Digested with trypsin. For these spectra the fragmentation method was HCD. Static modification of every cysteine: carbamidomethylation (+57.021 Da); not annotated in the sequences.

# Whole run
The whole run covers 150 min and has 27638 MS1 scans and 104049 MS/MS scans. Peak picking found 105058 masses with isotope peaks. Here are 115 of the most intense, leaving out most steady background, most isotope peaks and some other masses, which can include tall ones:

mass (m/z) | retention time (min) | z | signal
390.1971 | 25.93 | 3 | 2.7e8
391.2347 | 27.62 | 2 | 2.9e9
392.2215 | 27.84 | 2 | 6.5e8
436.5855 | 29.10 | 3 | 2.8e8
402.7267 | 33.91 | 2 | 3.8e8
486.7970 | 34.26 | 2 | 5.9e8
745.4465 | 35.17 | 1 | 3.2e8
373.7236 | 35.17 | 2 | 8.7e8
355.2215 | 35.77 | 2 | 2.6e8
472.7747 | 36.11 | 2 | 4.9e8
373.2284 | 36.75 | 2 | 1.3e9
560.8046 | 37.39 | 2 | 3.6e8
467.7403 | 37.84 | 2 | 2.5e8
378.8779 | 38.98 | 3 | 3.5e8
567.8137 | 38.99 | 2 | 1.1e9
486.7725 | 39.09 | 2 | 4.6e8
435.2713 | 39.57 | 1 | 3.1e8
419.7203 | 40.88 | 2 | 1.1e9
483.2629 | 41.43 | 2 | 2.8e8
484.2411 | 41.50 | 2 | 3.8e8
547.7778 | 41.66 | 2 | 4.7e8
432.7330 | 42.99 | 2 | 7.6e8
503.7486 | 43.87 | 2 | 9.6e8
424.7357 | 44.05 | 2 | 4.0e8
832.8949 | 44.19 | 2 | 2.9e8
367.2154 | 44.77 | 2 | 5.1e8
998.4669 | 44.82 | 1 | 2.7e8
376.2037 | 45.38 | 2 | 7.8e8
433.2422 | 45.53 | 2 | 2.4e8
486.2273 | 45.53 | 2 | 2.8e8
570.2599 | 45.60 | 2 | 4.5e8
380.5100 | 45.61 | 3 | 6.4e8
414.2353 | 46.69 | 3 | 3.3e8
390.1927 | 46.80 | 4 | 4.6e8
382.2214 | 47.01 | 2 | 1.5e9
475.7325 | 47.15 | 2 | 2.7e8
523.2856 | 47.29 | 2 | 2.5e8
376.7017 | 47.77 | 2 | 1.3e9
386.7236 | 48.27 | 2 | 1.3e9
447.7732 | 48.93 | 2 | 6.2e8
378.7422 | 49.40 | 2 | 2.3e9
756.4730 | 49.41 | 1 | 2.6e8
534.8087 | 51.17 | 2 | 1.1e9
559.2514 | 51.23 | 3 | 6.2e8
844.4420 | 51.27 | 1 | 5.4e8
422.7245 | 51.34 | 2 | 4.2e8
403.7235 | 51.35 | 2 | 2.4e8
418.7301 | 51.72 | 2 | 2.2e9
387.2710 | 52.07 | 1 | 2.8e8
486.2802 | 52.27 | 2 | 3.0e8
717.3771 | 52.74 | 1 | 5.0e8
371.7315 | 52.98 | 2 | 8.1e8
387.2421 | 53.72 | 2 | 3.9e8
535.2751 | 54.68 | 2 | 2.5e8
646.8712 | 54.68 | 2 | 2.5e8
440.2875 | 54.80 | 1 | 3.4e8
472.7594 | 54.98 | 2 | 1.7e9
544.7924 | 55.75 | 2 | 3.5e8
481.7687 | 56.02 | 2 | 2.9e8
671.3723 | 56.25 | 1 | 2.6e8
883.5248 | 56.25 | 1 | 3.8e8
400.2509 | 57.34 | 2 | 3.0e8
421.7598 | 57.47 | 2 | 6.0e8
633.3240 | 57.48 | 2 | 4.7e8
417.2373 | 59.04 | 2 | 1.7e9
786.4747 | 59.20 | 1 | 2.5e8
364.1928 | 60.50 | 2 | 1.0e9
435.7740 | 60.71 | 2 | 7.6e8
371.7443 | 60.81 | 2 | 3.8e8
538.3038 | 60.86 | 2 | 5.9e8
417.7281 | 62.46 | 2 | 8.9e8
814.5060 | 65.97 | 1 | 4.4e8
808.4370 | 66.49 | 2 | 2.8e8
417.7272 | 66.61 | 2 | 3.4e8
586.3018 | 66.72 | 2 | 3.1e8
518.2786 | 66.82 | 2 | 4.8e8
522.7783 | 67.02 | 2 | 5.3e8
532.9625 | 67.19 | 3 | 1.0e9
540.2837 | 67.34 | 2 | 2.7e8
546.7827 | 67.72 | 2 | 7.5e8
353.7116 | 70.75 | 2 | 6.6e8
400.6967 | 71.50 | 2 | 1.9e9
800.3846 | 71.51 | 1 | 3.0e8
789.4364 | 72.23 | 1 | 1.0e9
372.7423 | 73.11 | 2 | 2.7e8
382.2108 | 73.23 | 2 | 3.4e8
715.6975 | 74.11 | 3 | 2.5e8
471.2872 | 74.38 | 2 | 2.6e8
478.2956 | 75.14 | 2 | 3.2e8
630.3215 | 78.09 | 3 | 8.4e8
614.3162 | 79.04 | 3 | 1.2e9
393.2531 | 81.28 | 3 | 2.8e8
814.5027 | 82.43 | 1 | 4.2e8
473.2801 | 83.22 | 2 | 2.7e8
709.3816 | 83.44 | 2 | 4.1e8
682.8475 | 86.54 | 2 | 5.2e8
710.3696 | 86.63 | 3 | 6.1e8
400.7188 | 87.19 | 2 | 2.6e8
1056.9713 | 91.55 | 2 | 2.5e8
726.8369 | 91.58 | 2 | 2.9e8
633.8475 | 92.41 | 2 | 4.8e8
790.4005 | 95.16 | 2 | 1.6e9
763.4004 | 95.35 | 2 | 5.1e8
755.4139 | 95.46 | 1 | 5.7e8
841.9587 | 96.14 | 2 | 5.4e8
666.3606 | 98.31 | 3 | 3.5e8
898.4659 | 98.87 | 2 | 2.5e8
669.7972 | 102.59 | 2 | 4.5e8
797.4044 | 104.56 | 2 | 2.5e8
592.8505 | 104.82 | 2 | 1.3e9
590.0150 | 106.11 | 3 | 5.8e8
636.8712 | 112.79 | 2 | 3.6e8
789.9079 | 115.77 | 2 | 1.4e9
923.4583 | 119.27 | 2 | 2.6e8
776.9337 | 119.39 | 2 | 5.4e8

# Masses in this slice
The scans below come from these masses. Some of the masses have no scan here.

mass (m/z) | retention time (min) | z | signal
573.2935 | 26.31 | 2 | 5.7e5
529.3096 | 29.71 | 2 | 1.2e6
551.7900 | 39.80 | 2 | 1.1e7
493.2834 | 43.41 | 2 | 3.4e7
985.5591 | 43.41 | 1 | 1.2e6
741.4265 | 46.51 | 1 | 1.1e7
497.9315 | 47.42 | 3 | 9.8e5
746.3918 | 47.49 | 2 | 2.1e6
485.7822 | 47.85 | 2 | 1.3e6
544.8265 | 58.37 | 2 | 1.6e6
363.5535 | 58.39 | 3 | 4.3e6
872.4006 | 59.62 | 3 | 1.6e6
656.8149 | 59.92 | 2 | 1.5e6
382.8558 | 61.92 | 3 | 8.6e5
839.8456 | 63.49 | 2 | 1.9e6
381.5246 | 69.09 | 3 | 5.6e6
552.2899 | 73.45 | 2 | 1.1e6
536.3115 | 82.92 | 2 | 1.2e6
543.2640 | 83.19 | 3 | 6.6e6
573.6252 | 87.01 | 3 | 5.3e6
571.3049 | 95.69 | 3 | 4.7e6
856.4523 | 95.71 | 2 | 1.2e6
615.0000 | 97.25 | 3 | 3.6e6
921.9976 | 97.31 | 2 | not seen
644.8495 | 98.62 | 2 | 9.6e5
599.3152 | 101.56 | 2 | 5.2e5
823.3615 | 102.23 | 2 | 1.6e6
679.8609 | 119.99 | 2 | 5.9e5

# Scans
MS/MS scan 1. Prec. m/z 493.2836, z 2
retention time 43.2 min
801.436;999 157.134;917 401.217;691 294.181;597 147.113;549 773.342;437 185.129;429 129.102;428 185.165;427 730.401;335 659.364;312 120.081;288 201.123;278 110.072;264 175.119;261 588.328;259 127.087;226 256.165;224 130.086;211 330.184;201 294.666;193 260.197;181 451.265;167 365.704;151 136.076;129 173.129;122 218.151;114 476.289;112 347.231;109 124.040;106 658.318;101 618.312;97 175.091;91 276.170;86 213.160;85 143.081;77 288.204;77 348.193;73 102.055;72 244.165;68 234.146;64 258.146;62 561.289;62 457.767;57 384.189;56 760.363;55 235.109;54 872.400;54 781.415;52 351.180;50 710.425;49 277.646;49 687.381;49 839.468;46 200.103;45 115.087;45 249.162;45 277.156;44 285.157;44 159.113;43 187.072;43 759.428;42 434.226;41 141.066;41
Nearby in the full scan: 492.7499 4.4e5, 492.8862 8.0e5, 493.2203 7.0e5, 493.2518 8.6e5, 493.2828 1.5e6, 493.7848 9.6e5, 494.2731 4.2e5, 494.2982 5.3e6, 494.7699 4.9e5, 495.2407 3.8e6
Ranking:
- AIAAAHYIR (prob. 99%)
Ions assigned: 110.07 is immonium H; 115.09 is internal AA-CO; 136.08 is immonium Y; 143.08 is internal AA; 157.13 is a2; 175.12 is y1; 185.13 is b2; 249.16 is internal YI-CO; 256.17 is b3; 277.16 is internal YI; 288.20 is y2; 294.67 is y4^2; 330.18 is y5^2; 351.18 is internal AAAH; 365.70 is y6^2; 401.22 is y7^2; 451.27 is y3; 457.77 is y8^2; 588.33 is y4; 659.36 is y5; 730.40 is y6; 801.44 is y7

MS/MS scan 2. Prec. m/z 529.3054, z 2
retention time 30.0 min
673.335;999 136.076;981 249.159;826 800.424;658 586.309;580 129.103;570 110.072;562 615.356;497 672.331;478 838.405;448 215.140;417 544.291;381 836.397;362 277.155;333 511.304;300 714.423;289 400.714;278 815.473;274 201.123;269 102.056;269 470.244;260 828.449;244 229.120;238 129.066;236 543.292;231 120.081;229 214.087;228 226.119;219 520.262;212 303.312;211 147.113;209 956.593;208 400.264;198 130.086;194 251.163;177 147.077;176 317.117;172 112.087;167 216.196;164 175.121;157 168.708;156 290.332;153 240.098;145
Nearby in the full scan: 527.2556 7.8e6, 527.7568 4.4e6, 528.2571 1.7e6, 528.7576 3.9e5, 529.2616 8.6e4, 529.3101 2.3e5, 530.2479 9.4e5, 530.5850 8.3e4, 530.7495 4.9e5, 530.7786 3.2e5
Ranking:
- ELTVTNKPR (prob. 99%)
Ions assigned: 102.06 is a1; 112.09 is immonium R-NH3; 175.12 is y1; 215.14 is a2; 400.26 is y3; 544.29 is b5; 615.36 is y5; 714.42 is y6; 815.47 is y7

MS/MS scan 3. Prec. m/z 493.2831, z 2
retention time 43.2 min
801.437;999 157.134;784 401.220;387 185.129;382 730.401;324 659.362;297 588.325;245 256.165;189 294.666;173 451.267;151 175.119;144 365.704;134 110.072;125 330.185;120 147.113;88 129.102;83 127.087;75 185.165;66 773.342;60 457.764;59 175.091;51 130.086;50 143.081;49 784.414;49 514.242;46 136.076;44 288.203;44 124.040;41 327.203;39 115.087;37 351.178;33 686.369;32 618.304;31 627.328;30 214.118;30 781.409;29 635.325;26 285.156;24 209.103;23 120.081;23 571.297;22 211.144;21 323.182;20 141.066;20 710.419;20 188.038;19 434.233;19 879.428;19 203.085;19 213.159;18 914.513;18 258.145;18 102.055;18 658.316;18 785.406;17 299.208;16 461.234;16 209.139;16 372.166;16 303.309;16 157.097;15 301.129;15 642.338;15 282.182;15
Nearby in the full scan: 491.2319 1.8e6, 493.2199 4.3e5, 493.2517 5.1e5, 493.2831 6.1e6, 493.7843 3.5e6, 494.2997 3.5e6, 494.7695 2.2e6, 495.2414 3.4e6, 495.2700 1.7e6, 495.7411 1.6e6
Same precursor as scan 1 and at about the same time. The peaks in common include scan 1's y4^2, y5, y5^2, y6, y6^2, y7, y7^2 and y8^2.
Ranking:
- AIAAAHYIR (prob. 99%)
Ions assigned: 110.07 is immonium H; 115.09 is internal AA-CO; 136.08 is immonium Y; 143.08 is internal AA; 157.13 is a2; 175.12 is y1; 185.13 is b2; 209.10 is internal AH; 214.12 is internal AAA; 256.17 is b3; 288.20 is y2; 294.67 is y4^2; 299.21 is a4; 301.13 is internal HY; 327.20 is b4; 330.19 is y5^2; 351.18 is internal AAAH; 365.70 is y6^2; 372.17 is internal AHY; 401.22 is y7^2; 451.27 is y3; 457.76 is y8^2; 571.30 is y4-NH3; 588.33 is y4; 642.34 is y5-NH3; 659.36 is y5; 730.40 is y6; 784.41 is y7-NH3; 801.44 is y7; 914.51 is y8

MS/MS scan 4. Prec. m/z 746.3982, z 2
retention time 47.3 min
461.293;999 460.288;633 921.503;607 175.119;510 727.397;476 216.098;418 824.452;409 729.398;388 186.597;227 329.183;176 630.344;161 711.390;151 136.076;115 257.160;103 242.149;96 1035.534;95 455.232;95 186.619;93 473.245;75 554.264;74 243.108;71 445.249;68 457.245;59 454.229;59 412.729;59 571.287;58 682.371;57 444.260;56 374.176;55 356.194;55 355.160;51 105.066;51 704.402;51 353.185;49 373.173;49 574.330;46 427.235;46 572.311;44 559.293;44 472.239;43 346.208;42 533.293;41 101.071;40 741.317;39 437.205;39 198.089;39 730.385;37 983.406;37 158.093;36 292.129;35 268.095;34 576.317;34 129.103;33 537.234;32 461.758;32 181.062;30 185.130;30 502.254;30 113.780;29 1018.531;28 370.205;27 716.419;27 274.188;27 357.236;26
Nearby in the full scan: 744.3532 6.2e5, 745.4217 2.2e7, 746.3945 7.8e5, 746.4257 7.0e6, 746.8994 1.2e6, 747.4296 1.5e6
Ranking:
- SQLQNPPPPPSTTK (prob. 99%)
Ions assigned: 101.07 is immonium Q; 129.10 is y1-H2O; 198.09 is b2-H2O; 216.10 is b2; 329.18 is b3; 356.19 is internal LQN; 412.73 is y8^2; 457.25 is b4; 533.29 is y5; 554.26 is b5-NH3; 571.29 is b5; 630.34 is y6; 727.40 is y7; 824.45 is y8; 921.50 is y9; 1018.53 is y10-NH3

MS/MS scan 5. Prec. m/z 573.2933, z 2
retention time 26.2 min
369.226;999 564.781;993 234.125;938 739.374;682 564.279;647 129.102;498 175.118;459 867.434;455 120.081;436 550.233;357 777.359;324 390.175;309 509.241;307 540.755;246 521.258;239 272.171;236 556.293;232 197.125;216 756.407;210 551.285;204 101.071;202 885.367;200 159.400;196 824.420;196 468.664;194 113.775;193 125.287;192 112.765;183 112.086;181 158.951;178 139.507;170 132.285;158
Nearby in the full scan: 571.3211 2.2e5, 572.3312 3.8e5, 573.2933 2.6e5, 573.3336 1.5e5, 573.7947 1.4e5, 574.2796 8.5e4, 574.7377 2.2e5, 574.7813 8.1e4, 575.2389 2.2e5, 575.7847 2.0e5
Ranking:
- NFQGSSRPPR (prob. 65%)
Ions assigned: 101.07 is immonium Q; 112.09 is immonium R-NH3; 120.08 is immonium F; 175.12 is y1; 234.13 is a2; 272.17 is y2; 369.23 is y3; 390.18 is b3; 564.78 is precursor-NH3^2; 739.37 is y7-NH3; 756.41 is y7; 777.36 is b7; 867.43 is y8-NH3

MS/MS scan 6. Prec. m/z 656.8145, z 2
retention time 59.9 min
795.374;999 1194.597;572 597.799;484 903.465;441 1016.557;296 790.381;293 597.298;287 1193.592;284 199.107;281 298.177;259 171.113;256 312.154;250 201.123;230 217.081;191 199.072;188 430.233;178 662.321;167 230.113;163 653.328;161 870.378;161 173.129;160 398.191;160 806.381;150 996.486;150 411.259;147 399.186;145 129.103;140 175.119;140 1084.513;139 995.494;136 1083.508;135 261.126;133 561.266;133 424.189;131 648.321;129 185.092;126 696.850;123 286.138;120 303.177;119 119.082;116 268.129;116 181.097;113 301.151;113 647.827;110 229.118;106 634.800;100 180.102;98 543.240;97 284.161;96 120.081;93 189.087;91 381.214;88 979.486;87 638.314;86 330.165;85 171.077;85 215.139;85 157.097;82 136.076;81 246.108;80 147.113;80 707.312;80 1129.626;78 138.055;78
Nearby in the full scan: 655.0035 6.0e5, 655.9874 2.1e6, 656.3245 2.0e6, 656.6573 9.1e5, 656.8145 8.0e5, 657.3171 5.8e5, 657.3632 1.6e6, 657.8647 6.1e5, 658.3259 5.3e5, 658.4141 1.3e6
Ranking:
- TQAMIDYATNGK (prob. 45%)
Ions assigned: 129.10 is y1-H2O; 136.08 is immonium Y; 147.11 is y1; 230.11 is b2; 301.15 is b3; 653.33 is y6; 1083.51 is y10; 1084.51 is y10+i

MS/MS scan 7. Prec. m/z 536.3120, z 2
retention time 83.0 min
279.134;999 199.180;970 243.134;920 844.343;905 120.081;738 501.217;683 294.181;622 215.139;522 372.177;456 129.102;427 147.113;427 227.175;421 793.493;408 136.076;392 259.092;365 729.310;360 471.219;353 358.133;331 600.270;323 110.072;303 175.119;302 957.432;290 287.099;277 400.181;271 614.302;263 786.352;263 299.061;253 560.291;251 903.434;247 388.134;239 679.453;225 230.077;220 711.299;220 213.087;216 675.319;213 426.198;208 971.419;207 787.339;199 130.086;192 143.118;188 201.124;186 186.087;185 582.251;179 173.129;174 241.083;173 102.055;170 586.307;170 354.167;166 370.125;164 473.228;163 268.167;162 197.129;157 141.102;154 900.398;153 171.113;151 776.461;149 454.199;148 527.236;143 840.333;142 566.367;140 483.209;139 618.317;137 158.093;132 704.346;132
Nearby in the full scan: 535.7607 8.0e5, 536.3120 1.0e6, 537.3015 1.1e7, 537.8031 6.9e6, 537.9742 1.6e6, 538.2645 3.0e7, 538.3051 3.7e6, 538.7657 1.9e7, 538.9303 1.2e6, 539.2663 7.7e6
Ranking:
- KPLININPY (prob. 55%)
Ions assigned: 136.08 is immonium Y; 279.13 is y2; 566.37 is b5; 679.45 is b6; 776.46 is b7-NH3; 793.49 is b7

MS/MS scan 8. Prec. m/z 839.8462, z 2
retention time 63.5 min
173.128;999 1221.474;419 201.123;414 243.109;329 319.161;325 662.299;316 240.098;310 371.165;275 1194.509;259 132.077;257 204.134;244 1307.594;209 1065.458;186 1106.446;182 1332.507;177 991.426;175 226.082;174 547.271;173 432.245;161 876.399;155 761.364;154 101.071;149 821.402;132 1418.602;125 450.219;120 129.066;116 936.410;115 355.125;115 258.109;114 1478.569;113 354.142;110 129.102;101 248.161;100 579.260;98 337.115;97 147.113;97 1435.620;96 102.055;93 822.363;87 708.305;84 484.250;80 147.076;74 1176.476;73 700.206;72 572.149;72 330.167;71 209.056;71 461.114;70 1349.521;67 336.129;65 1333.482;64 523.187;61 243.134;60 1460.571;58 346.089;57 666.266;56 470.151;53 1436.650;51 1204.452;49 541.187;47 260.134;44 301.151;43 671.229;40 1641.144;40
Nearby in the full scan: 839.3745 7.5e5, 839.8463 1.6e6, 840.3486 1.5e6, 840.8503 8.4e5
Ranking:
- SIEQDDDDVDDIDGK (prob. 99%)
Ions assigned: 101.07 is immonium Q; 102.06 is immonium E; 129.10 is y1-H2O; 147.11 is y1; 173.13 is a2; 201.12 is b2; 204.13 is y2; 240.10 is internal EQ-H2O; 243.13 is internal IE; 258.11 is internal EQ; 301.15 is y3-H2O; 319.16 is y3; 330.17 is b3; 346.09 is internal DDD; 432.25 is y4; 461.11 is internal DDDD; 547.27 is y5; 662.30 is y6; 666.27 is y12-H2O^2; 761.36 is y7; 876.40 is y8; 991.43 is y9; 1106.45 is y10; 1204.45 is y11-NH3; 1221.47 is y11; 1332.51 is y12-NH3; 1349.52 is y12; 1460.57 is y13-H2O; 1478.57 is y13

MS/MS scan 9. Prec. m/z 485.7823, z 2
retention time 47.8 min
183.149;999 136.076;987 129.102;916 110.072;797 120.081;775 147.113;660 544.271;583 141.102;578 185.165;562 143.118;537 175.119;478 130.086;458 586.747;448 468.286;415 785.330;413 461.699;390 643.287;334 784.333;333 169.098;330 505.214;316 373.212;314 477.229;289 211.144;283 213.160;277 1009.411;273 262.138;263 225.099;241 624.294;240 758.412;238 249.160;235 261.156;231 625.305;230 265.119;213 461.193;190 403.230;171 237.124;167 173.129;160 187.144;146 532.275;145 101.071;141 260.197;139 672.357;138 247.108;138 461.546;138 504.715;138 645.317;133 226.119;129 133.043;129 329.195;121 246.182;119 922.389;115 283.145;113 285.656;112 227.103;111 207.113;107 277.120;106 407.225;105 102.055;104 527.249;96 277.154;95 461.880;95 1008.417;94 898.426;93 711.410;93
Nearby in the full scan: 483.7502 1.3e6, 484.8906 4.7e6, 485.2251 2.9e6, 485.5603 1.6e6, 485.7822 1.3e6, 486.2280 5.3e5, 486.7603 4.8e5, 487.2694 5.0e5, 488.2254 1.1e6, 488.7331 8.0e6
Ranking:
- VILTPGENK (prob. 99%)
Ions assigned: 102.06 is immonium E; 129.10 is y1-H2O; 130.09 is y1-NH3; 147.11 is y1; 185.17 is a2; 213.16 is b2; 261.16 is y2; 527.25 is y5-NH3; 544.27 is y5; 645.32 is y6

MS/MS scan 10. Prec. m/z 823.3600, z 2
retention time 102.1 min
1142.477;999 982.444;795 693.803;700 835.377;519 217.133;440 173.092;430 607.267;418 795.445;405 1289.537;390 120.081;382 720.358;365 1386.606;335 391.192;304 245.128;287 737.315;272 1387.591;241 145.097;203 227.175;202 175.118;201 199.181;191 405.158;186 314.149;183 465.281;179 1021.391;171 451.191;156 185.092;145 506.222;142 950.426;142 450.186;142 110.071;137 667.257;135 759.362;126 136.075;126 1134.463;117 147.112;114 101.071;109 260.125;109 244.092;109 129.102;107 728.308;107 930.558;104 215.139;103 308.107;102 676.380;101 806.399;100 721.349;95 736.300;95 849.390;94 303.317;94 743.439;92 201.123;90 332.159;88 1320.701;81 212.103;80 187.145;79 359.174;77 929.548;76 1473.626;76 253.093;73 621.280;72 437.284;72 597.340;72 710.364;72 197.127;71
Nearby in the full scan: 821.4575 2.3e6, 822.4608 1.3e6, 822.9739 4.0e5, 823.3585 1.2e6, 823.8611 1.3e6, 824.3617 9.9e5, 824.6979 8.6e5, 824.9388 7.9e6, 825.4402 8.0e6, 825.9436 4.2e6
Ranking:
- TASPFCFDITDSER (prob. 99%)
Ions assigned: 120.08 is immonium F; 145.10 is a2; 173.09 is b2; 175.12 is y1; 185.09 is internal SP; 187.15 is internal IT-CO; 197.13 is internal IT-H2O; 215.14 is internal IT; 217.13 is internal PF-CO; 245.13 is internal PF; 260.13 is b3; 308.11 is internal FC; 314.15 is internal SPF-H2O; 332.16 is internal SPF; 391.19 is y3; 405.16 is internal PFC; 506.22 is y4; 607.27 is y5; 667.26 is internal PFCFD; 693.80 is y11^2; 720.36 is y6; 728.31 is y12-H2O^2; 737.32 is y12^2; 835.38 is y7; 982.44 is y8; 1142.48 is y9; 1289.54 is y10; 1386.61 is y11; 1473.63 is y12

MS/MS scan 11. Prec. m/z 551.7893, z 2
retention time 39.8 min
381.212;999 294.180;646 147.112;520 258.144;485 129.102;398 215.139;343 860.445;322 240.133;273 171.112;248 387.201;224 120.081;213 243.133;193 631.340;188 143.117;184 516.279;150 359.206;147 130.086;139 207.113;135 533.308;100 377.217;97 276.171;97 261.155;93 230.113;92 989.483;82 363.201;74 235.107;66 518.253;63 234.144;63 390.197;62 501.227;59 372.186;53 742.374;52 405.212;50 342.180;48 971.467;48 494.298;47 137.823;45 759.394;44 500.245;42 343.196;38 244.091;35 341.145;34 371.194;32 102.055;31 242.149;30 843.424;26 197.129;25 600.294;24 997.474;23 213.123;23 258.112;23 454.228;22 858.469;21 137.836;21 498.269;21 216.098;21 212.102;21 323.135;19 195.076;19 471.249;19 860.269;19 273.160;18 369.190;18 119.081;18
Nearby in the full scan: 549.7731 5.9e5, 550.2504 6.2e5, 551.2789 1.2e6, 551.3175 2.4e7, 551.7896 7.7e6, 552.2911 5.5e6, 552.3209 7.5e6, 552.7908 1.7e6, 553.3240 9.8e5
Ranking:
- LETQLQENK (prob. 99%)
Ions assigned: 102.06 is immonium E; 129.10 is y1-H2O; 130.09 is y1-NH3; 147.11 is y1; 215.14 is a2; 243.13 is b2; 261.16 is y2; 343.20 is internal TQL; 371.19 is y6-H2O^2; 372.19 is y3-H2O; 390.20 is y3; 454.23 is b4-H2O; 500.25 is y4-H2O; 501.23 is y4-NH3; 518.25 is y4; 631.34 is y5; 742.37 is y6-NH3; 759.39 is y6; 843.42 is y7-NH3; 860.45 is y7; 971.47 is y8-H2O; 989.48 is y8

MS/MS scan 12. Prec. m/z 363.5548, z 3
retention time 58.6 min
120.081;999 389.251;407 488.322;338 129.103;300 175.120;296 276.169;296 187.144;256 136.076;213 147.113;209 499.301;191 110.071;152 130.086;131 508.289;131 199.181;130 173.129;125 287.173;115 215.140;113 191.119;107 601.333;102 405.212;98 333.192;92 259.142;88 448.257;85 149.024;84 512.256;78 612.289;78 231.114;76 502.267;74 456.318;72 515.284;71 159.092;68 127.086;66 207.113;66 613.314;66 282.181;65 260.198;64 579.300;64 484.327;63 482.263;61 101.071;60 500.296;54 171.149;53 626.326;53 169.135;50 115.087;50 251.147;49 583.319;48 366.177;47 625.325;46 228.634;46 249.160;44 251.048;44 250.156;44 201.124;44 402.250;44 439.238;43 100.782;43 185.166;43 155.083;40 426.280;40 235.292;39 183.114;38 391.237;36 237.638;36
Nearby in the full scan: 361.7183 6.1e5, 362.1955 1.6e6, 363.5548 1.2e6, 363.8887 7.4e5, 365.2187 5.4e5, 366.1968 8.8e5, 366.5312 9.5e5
Ranking:
- FKEPVVLTR (prob. 98%)
Ions assigned: 120.08 is immonium F; 175.12 is y1; 259.14 is b2-NH3; 276.17 is b2; 389.25 is y3; 405.21 is b3; 488.32 is y4; 502.27 is b4; 583.32 is b5-H2O; 601.33 is b5

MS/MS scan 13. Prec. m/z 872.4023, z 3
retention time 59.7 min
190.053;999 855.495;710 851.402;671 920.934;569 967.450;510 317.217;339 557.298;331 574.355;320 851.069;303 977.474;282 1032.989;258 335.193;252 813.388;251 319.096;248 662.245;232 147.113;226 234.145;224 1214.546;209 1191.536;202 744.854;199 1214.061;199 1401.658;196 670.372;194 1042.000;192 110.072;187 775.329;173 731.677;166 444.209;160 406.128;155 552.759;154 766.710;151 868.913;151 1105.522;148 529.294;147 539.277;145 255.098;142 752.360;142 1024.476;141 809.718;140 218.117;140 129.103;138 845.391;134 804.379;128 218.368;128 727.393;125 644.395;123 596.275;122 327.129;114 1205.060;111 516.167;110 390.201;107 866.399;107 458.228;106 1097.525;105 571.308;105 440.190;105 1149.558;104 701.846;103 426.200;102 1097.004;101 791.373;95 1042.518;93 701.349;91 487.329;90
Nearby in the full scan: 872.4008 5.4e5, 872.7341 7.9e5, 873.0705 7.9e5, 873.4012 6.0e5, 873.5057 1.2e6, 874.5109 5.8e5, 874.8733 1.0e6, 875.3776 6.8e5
Ranking:
- [+42.0106]-M[+15.9949]ESQQLSQHSPISHGSACASVTSK (prob. 99%)
Ions assigned: 110.07 is immonium H; 129.10 is y1-H2O; 147.11 is y1; 190.05 is b1; 234.15 is y2; 255.10 is b2-CH4SO; 319.10 is b2; 335.19 is y3; 406.13 is b3; 440.19 is internal SQHS; 552.76 is y11^2; 596.28 is y12^2; 662.25 is b5; 701.35 is y14^2; 701.85 is y14^2+i; 744.85 is y15^2; 752.36 is y7; 775.33 is b6; 804.38 is y16-H2O^2; 813.39 is y16^2; 851.07 is precursor-CH4SO^3; 851.40 is precursor-CH4SO^3+i; 866.40 is precursor-H2O^3; 920.93 is y18^2; 967.45 is y10; 977.47 is y19^2; 1032.99 is y20-NH3^2; 1191.54 is y12; 1205.06 is y23-NH3^2

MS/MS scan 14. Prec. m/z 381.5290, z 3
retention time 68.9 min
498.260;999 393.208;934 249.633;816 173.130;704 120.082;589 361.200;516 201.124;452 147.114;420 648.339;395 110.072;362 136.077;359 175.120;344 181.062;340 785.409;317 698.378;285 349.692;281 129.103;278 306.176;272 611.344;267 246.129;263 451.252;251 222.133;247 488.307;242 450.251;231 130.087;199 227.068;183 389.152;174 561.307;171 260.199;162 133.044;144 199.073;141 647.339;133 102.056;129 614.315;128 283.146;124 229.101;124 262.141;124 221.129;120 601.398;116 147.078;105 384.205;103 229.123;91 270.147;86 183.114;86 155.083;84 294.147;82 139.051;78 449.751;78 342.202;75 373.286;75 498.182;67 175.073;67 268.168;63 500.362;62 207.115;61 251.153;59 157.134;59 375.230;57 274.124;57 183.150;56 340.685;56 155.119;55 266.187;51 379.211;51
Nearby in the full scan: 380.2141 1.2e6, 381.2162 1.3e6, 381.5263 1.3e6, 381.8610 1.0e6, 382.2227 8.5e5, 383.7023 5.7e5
Ranking:
- EDLSSIHWR (prob. 90%)
Ions assigned: 102.06 is a1; 110.07 is immonium H; 147.08 is internal SS-CO; 173.13 is internal LS-CO; 175.07 is internal SS; 175.12 is y1; 183.11 is internal LS-H2O; 201.12 is internal LS; 227.07 is b2-H2O; 249.63 is y3^2; 251.15 is internal IH; 306.18 is y4^2; 340.69 is y5-H2O^2; 349.69 is y5^2; 361.20 is y2; 384.21 is y6-H2O^2; 393.21 is y6^2; 449.75 is y7^2; 498.26 is y3; 611.34 is y4; 698.38 is y5; 785.41 is y6

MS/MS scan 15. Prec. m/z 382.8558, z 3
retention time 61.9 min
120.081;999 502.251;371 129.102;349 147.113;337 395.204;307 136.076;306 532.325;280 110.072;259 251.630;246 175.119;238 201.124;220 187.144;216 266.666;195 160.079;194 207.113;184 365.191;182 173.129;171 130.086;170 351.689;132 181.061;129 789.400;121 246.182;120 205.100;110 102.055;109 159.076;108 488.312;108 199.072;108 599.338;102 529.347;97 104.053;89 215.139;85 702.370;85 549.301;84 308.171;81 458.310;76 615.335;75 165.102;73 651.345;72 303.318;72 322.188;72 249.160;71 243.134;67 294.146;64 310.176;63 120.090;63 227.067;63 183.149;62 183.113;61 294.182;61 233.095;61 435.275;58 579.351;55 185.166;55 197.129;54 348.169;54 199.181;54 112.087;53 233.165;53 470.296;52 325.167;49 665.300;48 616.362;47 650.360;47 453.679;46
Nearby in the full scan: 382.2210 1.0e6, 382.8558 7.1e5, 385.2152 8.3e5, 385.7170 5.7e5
Against scan 14, the neutral mass is about 3.98 Da heavier. The peaks in common include scan 14's y1. Shifted by that mass, divided by the ion's charge: scan 14's y2 to 365.19, y3 to 502.25, y3^2 to 251.63, y4 to 615.34, y4^2 to 308.17.
Ranking:
- EDLSSIHW[+3.9949]R (prob. 90%)
Ions assigned: 102.06 is a1; 110.07 is immonium H; 112.09 is immonium R-NH3; 175.12 is y1; 227.07 is b2-H2O; 251.63 is y3^2; 308.17 is y4^2; 348.17 is y2-NH3; 351.69 is y5^2; 365.19 is y2; 395.20 is y6^2; 502.25 is y3; 615.34 is y4; 702.37 is y5; 789.40 is y6

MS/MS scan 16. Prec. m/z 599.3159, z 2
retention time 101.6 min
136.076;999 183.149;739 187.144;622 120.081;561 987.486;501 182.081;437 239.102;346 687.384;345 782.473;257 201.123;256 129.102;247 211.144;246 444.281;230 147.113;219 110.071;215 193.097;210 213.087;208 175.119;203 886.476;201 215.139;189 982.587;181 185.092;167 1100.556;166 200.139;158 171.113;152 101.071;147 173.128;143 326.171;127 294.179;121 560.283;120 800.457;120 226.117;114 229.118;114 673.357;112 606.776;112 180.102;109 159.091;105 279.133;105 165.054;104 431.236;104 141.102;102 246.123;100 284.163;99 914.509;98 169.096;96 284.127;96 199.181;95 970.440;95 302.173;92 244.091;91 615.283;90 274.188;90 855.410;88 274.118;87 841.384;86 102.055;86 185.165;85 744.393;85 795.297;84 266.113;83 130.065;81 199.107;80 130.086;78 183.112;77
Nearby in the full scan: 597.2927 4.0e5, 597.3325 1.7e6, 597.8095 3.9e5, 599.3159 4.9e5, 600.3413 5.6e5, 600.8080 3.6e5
Ranking:
- PIDQAIEHFK (prob. 99%)
Ions assigned: 101.07 is immonium Q; 102.06 is immonium E; 110.07 is immonium H; 120.08 is immonium F; 129.10 is y1-H2O; 130.09 is y1-NH3; 147.11 is y1; 183.15 is a2; 211.14 is b2; 294.18 is y2; 326.17 is b3; 431.24 is y3; 560.28 is y4; 673.36 is y5; 744.39 is y6; 987.49 is y8; 1100.56 is y9

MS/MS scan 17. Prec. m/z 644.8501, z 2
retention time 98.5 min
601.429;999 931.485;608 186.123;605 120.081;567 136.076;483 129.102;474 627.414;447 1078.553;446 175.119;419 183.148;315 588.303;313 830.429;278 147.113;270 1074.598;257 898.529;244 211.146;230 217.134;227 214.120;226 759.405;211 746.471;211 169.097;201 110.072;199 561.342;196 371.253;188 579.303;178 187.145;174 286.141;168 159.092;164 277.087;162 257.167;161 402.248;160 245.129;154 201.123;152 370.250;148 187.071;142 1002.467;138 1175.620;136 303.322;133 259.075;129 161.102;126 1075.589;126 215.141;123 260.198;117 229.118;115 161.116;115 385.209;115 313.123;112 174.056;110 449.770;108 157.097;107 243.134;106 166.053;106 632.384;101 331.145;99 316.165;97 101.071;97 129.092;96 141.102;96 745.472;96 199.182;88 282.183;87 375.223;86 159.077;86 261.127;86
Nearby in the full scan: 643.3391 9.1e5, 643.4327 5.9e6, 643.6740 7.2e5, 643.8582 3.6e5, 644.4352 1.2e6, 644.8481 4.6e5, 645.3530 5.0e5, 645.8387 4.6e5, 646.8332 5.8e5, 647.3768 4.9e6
Ranking:
- LPFTADELNIR (prob. 99%)
Ions assigned: 120.08 is immonium F; 175.12 is y1; 183.15 is a2; 211.15 is b2; 402.25 is y3; 579.30 is y10-H2O^2; 588.30 is y10^2; 759.41 is y6; 830.43 is y7; 931.49 is y8; 1078.55 is y9; 1175.62 is y10

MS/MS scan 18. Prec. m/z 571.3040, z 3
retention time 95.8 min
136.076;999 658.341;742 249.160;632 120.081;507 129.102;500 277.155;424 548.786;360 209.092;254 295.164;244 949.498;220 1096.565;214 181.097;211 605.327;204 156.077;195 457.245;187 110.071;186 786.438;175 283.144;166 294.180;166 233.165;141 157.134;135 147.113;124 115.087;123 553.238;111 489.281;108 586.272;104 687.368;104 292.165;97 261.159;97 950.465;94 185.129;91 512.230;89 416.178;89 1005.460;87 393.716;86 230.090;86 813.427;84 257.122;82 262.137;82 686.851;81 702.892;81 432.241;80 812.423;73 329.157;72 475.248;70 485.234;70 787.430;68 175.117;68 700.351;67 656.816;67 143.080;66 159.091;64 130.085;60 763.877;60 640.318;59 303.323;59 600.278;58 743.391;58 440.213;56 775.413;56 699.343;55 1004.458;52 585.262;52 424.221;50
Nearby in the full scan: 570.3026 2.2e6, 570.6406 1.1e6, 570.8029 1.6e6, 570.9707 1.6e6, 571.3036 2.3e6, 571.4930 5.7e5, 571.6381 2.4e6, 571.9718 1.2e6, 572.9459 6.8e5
Ranking:
- EPLYIFYKPEGLDK (prob. 99%)
Ions assigned: 120.08 is immonium F; 129.10 is y1-H2O; 130.09 is y1-NH3; 136.08 is immonium Y; 147.11 is y1; 209.09 is b2-H2O; 233.17 is internal IF-CO; 249.16 is internal LY-CO; 261.16 is internal IF; 262.14 is y2; 277.16 is internal LY; 292.17 is internal YK; 393.72 is y7^2; 424.22 is internal YIF; 432.24 is y4; 475.25 is y8^2; 485.23 is b4-H2O; 512.23 is internal PEGLD; 548.79 is y9^2; 605.33 is y10^2; 640.32 is y6-H2O; 658.34 is y6; 686.85 is y11^2; 743.39 is y12^2; 786.44 is y7; 949.50 is y8; 1096.57 is y9

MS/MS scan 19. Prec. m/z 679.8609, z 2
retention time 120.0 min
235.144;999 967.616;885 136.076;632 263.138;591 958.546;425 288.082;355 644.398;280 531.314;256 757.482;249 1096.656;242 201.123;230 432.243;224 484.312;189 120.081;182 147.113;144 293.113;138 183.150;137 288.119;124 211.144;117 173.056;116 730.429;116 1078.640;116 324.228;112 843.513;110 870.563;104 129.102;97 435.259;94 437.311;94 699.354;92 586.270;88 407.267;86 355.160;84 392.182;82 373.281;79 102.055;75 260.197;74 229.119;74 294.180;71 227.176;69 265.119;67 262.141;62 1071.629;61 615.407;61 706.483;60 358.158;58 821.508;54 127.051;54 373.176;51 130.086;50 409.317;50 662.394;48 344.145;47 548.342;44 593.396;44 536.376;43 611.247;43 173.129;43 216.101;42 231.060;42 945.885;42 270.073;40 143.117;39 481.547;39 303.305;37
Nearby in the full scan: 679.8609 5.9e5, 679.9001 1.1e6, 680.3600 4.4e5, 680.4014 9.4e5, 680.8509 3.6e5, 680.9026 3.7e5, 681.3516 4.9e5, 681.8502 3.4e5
Ranking:
- GDDIDLDELLLK (prob. 99%)
Ions assigned: 102.06 is immonium E; 129.10 is y1-H2O; 130.09 is y1-NH3; 147.11 is y1; 173.06 is b2; 260.20 is y2; 270.07 is b3-H2O; 288.08 is b3; 373.28 is y3; 615.41 is y5; 730.43 is y6; 843.51 is y7; 958.55 is y8; 1071.63 is y9

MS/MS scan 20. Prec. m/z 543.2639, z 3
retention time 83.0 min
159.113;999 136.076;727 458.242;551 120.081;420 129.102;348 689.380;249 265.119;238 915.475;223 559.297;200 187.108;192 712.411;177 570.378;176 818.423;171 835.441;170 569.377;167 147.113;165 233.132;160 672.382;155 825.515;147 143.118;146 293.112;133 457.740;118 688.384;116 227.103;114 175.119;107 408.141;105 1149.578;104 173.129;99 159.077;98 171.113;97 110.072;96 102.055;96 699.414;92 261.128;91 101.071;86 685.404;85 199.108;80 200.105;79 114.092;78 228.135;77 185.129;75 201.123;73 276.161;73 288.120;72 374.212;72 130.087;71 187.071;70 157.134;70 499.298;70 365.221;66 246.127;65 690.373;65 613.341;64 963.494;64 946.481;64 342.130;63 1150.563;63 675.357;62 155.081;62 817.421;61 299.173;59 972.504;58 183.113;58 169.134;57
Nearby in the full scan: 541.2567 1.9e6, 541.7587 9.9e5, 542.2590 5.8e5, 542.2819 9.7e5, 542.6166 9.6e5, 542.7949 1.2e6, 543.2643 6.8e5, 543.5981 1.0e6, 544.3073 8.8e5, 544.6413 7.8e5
Ranking:
- SVYEDAQYIGHAFK (prob. 99%)
Ions assigned: 101.07 is immonium Q; 102.06 is immonium E; 110.07 is immonium H; 120.08 is immonium F; 129.10 is y1-H2O; 130.09 is y1-NH3; 136.08 is immonium Y; 147.11 is y1; 159.11 is a2; 183.11 is y3^2; 187.11 is b2; 365.22 is y3; 408.14 is internal YED; 559.30 is y5; 672.38 is y6; 818.42 is y7-NH3; 835.44 is y7; 946.48 is y8-NH3; 963.49 is y8; 1149.58 is y10

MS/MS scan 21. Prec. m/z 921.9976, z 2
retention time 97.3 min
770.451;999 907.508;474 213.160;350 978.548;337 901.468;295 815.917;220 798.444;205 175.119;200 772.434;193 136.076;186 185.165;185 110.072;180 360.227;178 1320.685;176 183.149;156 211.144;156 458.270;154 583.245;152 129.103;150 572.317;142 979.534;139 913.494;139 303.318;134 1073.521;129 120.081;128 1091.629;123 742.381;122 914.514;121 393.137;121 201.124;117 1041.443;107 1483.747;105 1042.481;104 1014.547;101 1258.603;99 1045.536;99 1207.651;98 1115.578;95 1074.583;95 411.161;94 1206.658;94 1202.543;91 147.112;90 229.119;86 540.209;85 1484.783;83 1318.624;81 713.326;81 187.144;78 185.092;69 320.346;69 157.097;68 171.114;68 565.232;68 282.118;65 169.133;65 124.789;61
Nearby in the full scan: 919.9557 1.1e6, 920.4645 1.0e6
Ranking:
- IVFYNDLAHPLSANLR (prob. 99%)
Ions assigned: 110.07 is immonium H; 120.08 is immonium F; 136.08 is immonium Y; 175.12 is y1; 183.15 is internal PL-CO; 185.17 is a2; 201.12 is internal LS; 211.14 is internal PL; 213.16 is b2; 229.12 is internal DL; 360.23 is b3; 393.14 is internal YND; 540.21 is internal FYND; 742.38 is y13^2; 770.45 is y7; 815.92 is y14^2; 907.51 is y8; 913.49 is precursor-NH3^2; 978.55 is y9; 1073.52 is b9; 1091.63 is y10; 1206.66 is y11; 1207.65 is y11+i; 1320.69 is y12; 1483.75 is y13

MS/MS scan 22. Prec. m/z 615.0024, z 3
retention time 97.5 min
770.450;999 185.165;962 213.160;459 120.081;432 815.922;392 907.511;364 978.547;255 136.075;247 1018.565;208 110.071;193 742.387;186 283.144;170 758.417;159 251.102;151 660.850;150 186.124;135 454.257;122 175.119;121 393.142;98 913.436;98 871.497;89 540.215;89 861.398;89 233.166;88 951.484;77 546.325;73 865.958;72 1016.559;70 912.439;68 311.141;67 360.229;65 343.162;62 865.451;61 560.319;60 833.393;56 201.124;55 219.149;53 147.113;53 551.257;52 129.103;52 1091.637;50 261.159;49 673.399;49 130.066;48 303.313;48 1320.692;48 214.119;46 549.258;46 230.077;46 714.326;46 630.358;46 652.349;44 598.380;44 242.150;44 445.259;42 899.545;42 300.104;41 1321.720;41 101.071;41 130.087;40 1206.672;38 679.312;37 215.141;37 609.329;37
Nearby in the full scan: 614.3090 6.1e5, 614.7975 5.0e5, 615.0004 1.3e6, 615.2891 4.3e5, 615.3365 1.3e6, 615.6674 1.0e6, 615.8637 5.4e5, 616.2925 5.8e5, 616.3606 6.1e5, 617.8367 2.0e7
The same neutral mass as scan 21, at another charge and at about the same time. The peaks in common include that scan's y7, y8, y9, y10, y11, y12, y13^2 and y14^2.
Ranking:
- IVFYNDLAHPLSANLR (prob. 99%)
Ions assigned: 110.07 is immonium H; 120.08 is immonium F; 136.08 is immonium Y; 175.12 is y1; 185.17 is a2; 201.12 is internal LS; 213.16 is b2; 230.08 is internal ND; 283.14 is internal FY-CO; 311.14 is internal FY; 343.16 is internal NDL; 360.23 is b3; 393.14 is internal YND; 445.26 is y8-H2O^2; 454.26 is y8^2; 546.33 is y10^2; 560.32 is y5; 609.33 is precursor-NH3^3; 652.35 is y12-NH3^2; 660.85 is y12^2; 673.40 is y6; 742.39 is y13^2; 770.45 is y7; 815.92 is y14^2; 865.45 is b7; 907.51 is y8; 978.55 is y9; 1091.64 is y10; 1206.67 is y11; 1320.69 is y12

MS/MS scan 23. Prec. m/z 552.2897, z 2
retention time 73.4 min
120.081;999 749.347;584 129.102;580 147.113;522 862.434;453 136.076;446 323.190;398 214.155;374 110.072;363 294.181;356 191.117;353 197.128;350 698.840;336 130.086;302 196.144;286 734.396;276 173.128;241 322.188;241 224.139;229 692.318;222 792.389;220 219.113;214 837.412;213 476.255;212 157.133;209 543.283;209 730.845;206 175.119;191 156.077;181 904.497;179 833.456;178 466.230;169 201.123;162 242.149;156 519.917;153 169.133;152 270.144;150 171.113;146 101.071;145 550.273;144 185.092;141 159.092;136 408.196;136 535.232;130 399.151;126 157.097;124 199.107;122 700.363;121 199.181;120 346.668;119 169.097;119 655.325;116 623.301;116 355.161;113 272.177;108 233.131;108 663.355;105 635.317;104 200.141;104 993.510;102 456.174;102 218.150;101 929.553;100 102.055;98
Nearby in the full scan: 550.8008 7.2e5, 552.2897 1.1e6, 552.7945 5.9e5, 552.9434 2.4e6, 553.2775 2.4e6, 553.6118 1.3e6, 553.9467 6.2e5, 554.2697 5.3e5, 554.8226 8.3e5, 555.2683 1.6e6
Ranking:
- QLLGPEGDFK (prob. 99%)
Ions assigned: 101.07 is a1; 102.06 is immonium E; 120.08 is immonium F; 129.10 is y1-H2O; 130.09 is y1-NH3; 147.11 is y1; 214.16 is a2; 224.14 is b2-H2O; 242.15 is b2; 294.18 is y2; 346.67 is y6^2; 399.15 is internal PEGD; 466.23 is y4; 543.28 is precursor-H2O^2; 692.32 is y6; 749.35 is y7; 792.39 is b8-H2O; 862.43 is y8

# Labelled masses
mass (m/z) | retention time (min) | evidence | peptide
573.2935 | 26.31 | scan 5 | NFQGSSRPPR (uncertain)
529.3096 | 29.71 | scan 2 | ELTVTNKPR
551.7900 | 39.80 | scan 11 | LETQLQENK
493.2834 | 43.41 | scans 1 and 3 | AIAAAHYIR
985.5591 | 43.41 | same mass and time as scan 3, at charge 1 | AIAAAHYIR
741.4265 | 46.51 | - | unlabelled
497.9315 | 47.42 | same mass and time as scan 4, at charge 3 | SQLQNPPPPPSTTK
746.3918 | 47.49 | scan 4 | SQLQNPPPPPSTTK
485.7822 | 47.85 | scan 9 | VILTPGENK
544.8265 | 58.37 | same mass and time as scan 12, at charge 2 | FKEPVVLTR
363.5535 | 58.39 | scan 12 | FKEPVVLTR
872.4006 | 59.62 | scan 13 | [+42.0106]-M[+15.9949]ESQQLSQHSPISHGSACASVTSK
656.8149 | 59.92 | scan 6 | TQAMIDYATNGK (only a guess)
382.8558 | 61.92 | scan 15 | EDLSSIHW[+3.9949]R
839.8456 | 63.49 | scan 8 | SIEQDDDDVDDIDGK
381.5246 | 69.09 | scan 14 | EDLSSIHWR
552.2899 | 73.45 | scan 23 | QLLGPEGDFK
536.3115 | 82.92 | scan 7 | KPLININPY (uncertain)
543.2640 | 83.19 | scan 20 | SVYEDAQYIGHAFK
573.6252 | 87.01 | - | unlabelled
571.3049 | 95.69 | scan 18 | EPLYIFYKPEGLDK
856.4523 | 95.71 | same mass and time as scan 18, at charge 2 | EPLYIFYKPEGLDK
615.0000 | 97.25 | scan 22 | IVFYNDLAHPLSANLR
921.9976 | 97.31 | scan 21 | IVFYNDLAHPLSANLR
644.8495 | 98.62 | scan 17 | LPFTADELNIR
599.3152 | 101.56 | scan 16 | PIDQAIEHFK
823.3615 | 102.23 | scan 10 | TASPFCFDITDSER
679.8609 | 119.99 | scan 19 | GDDIDLDELLLK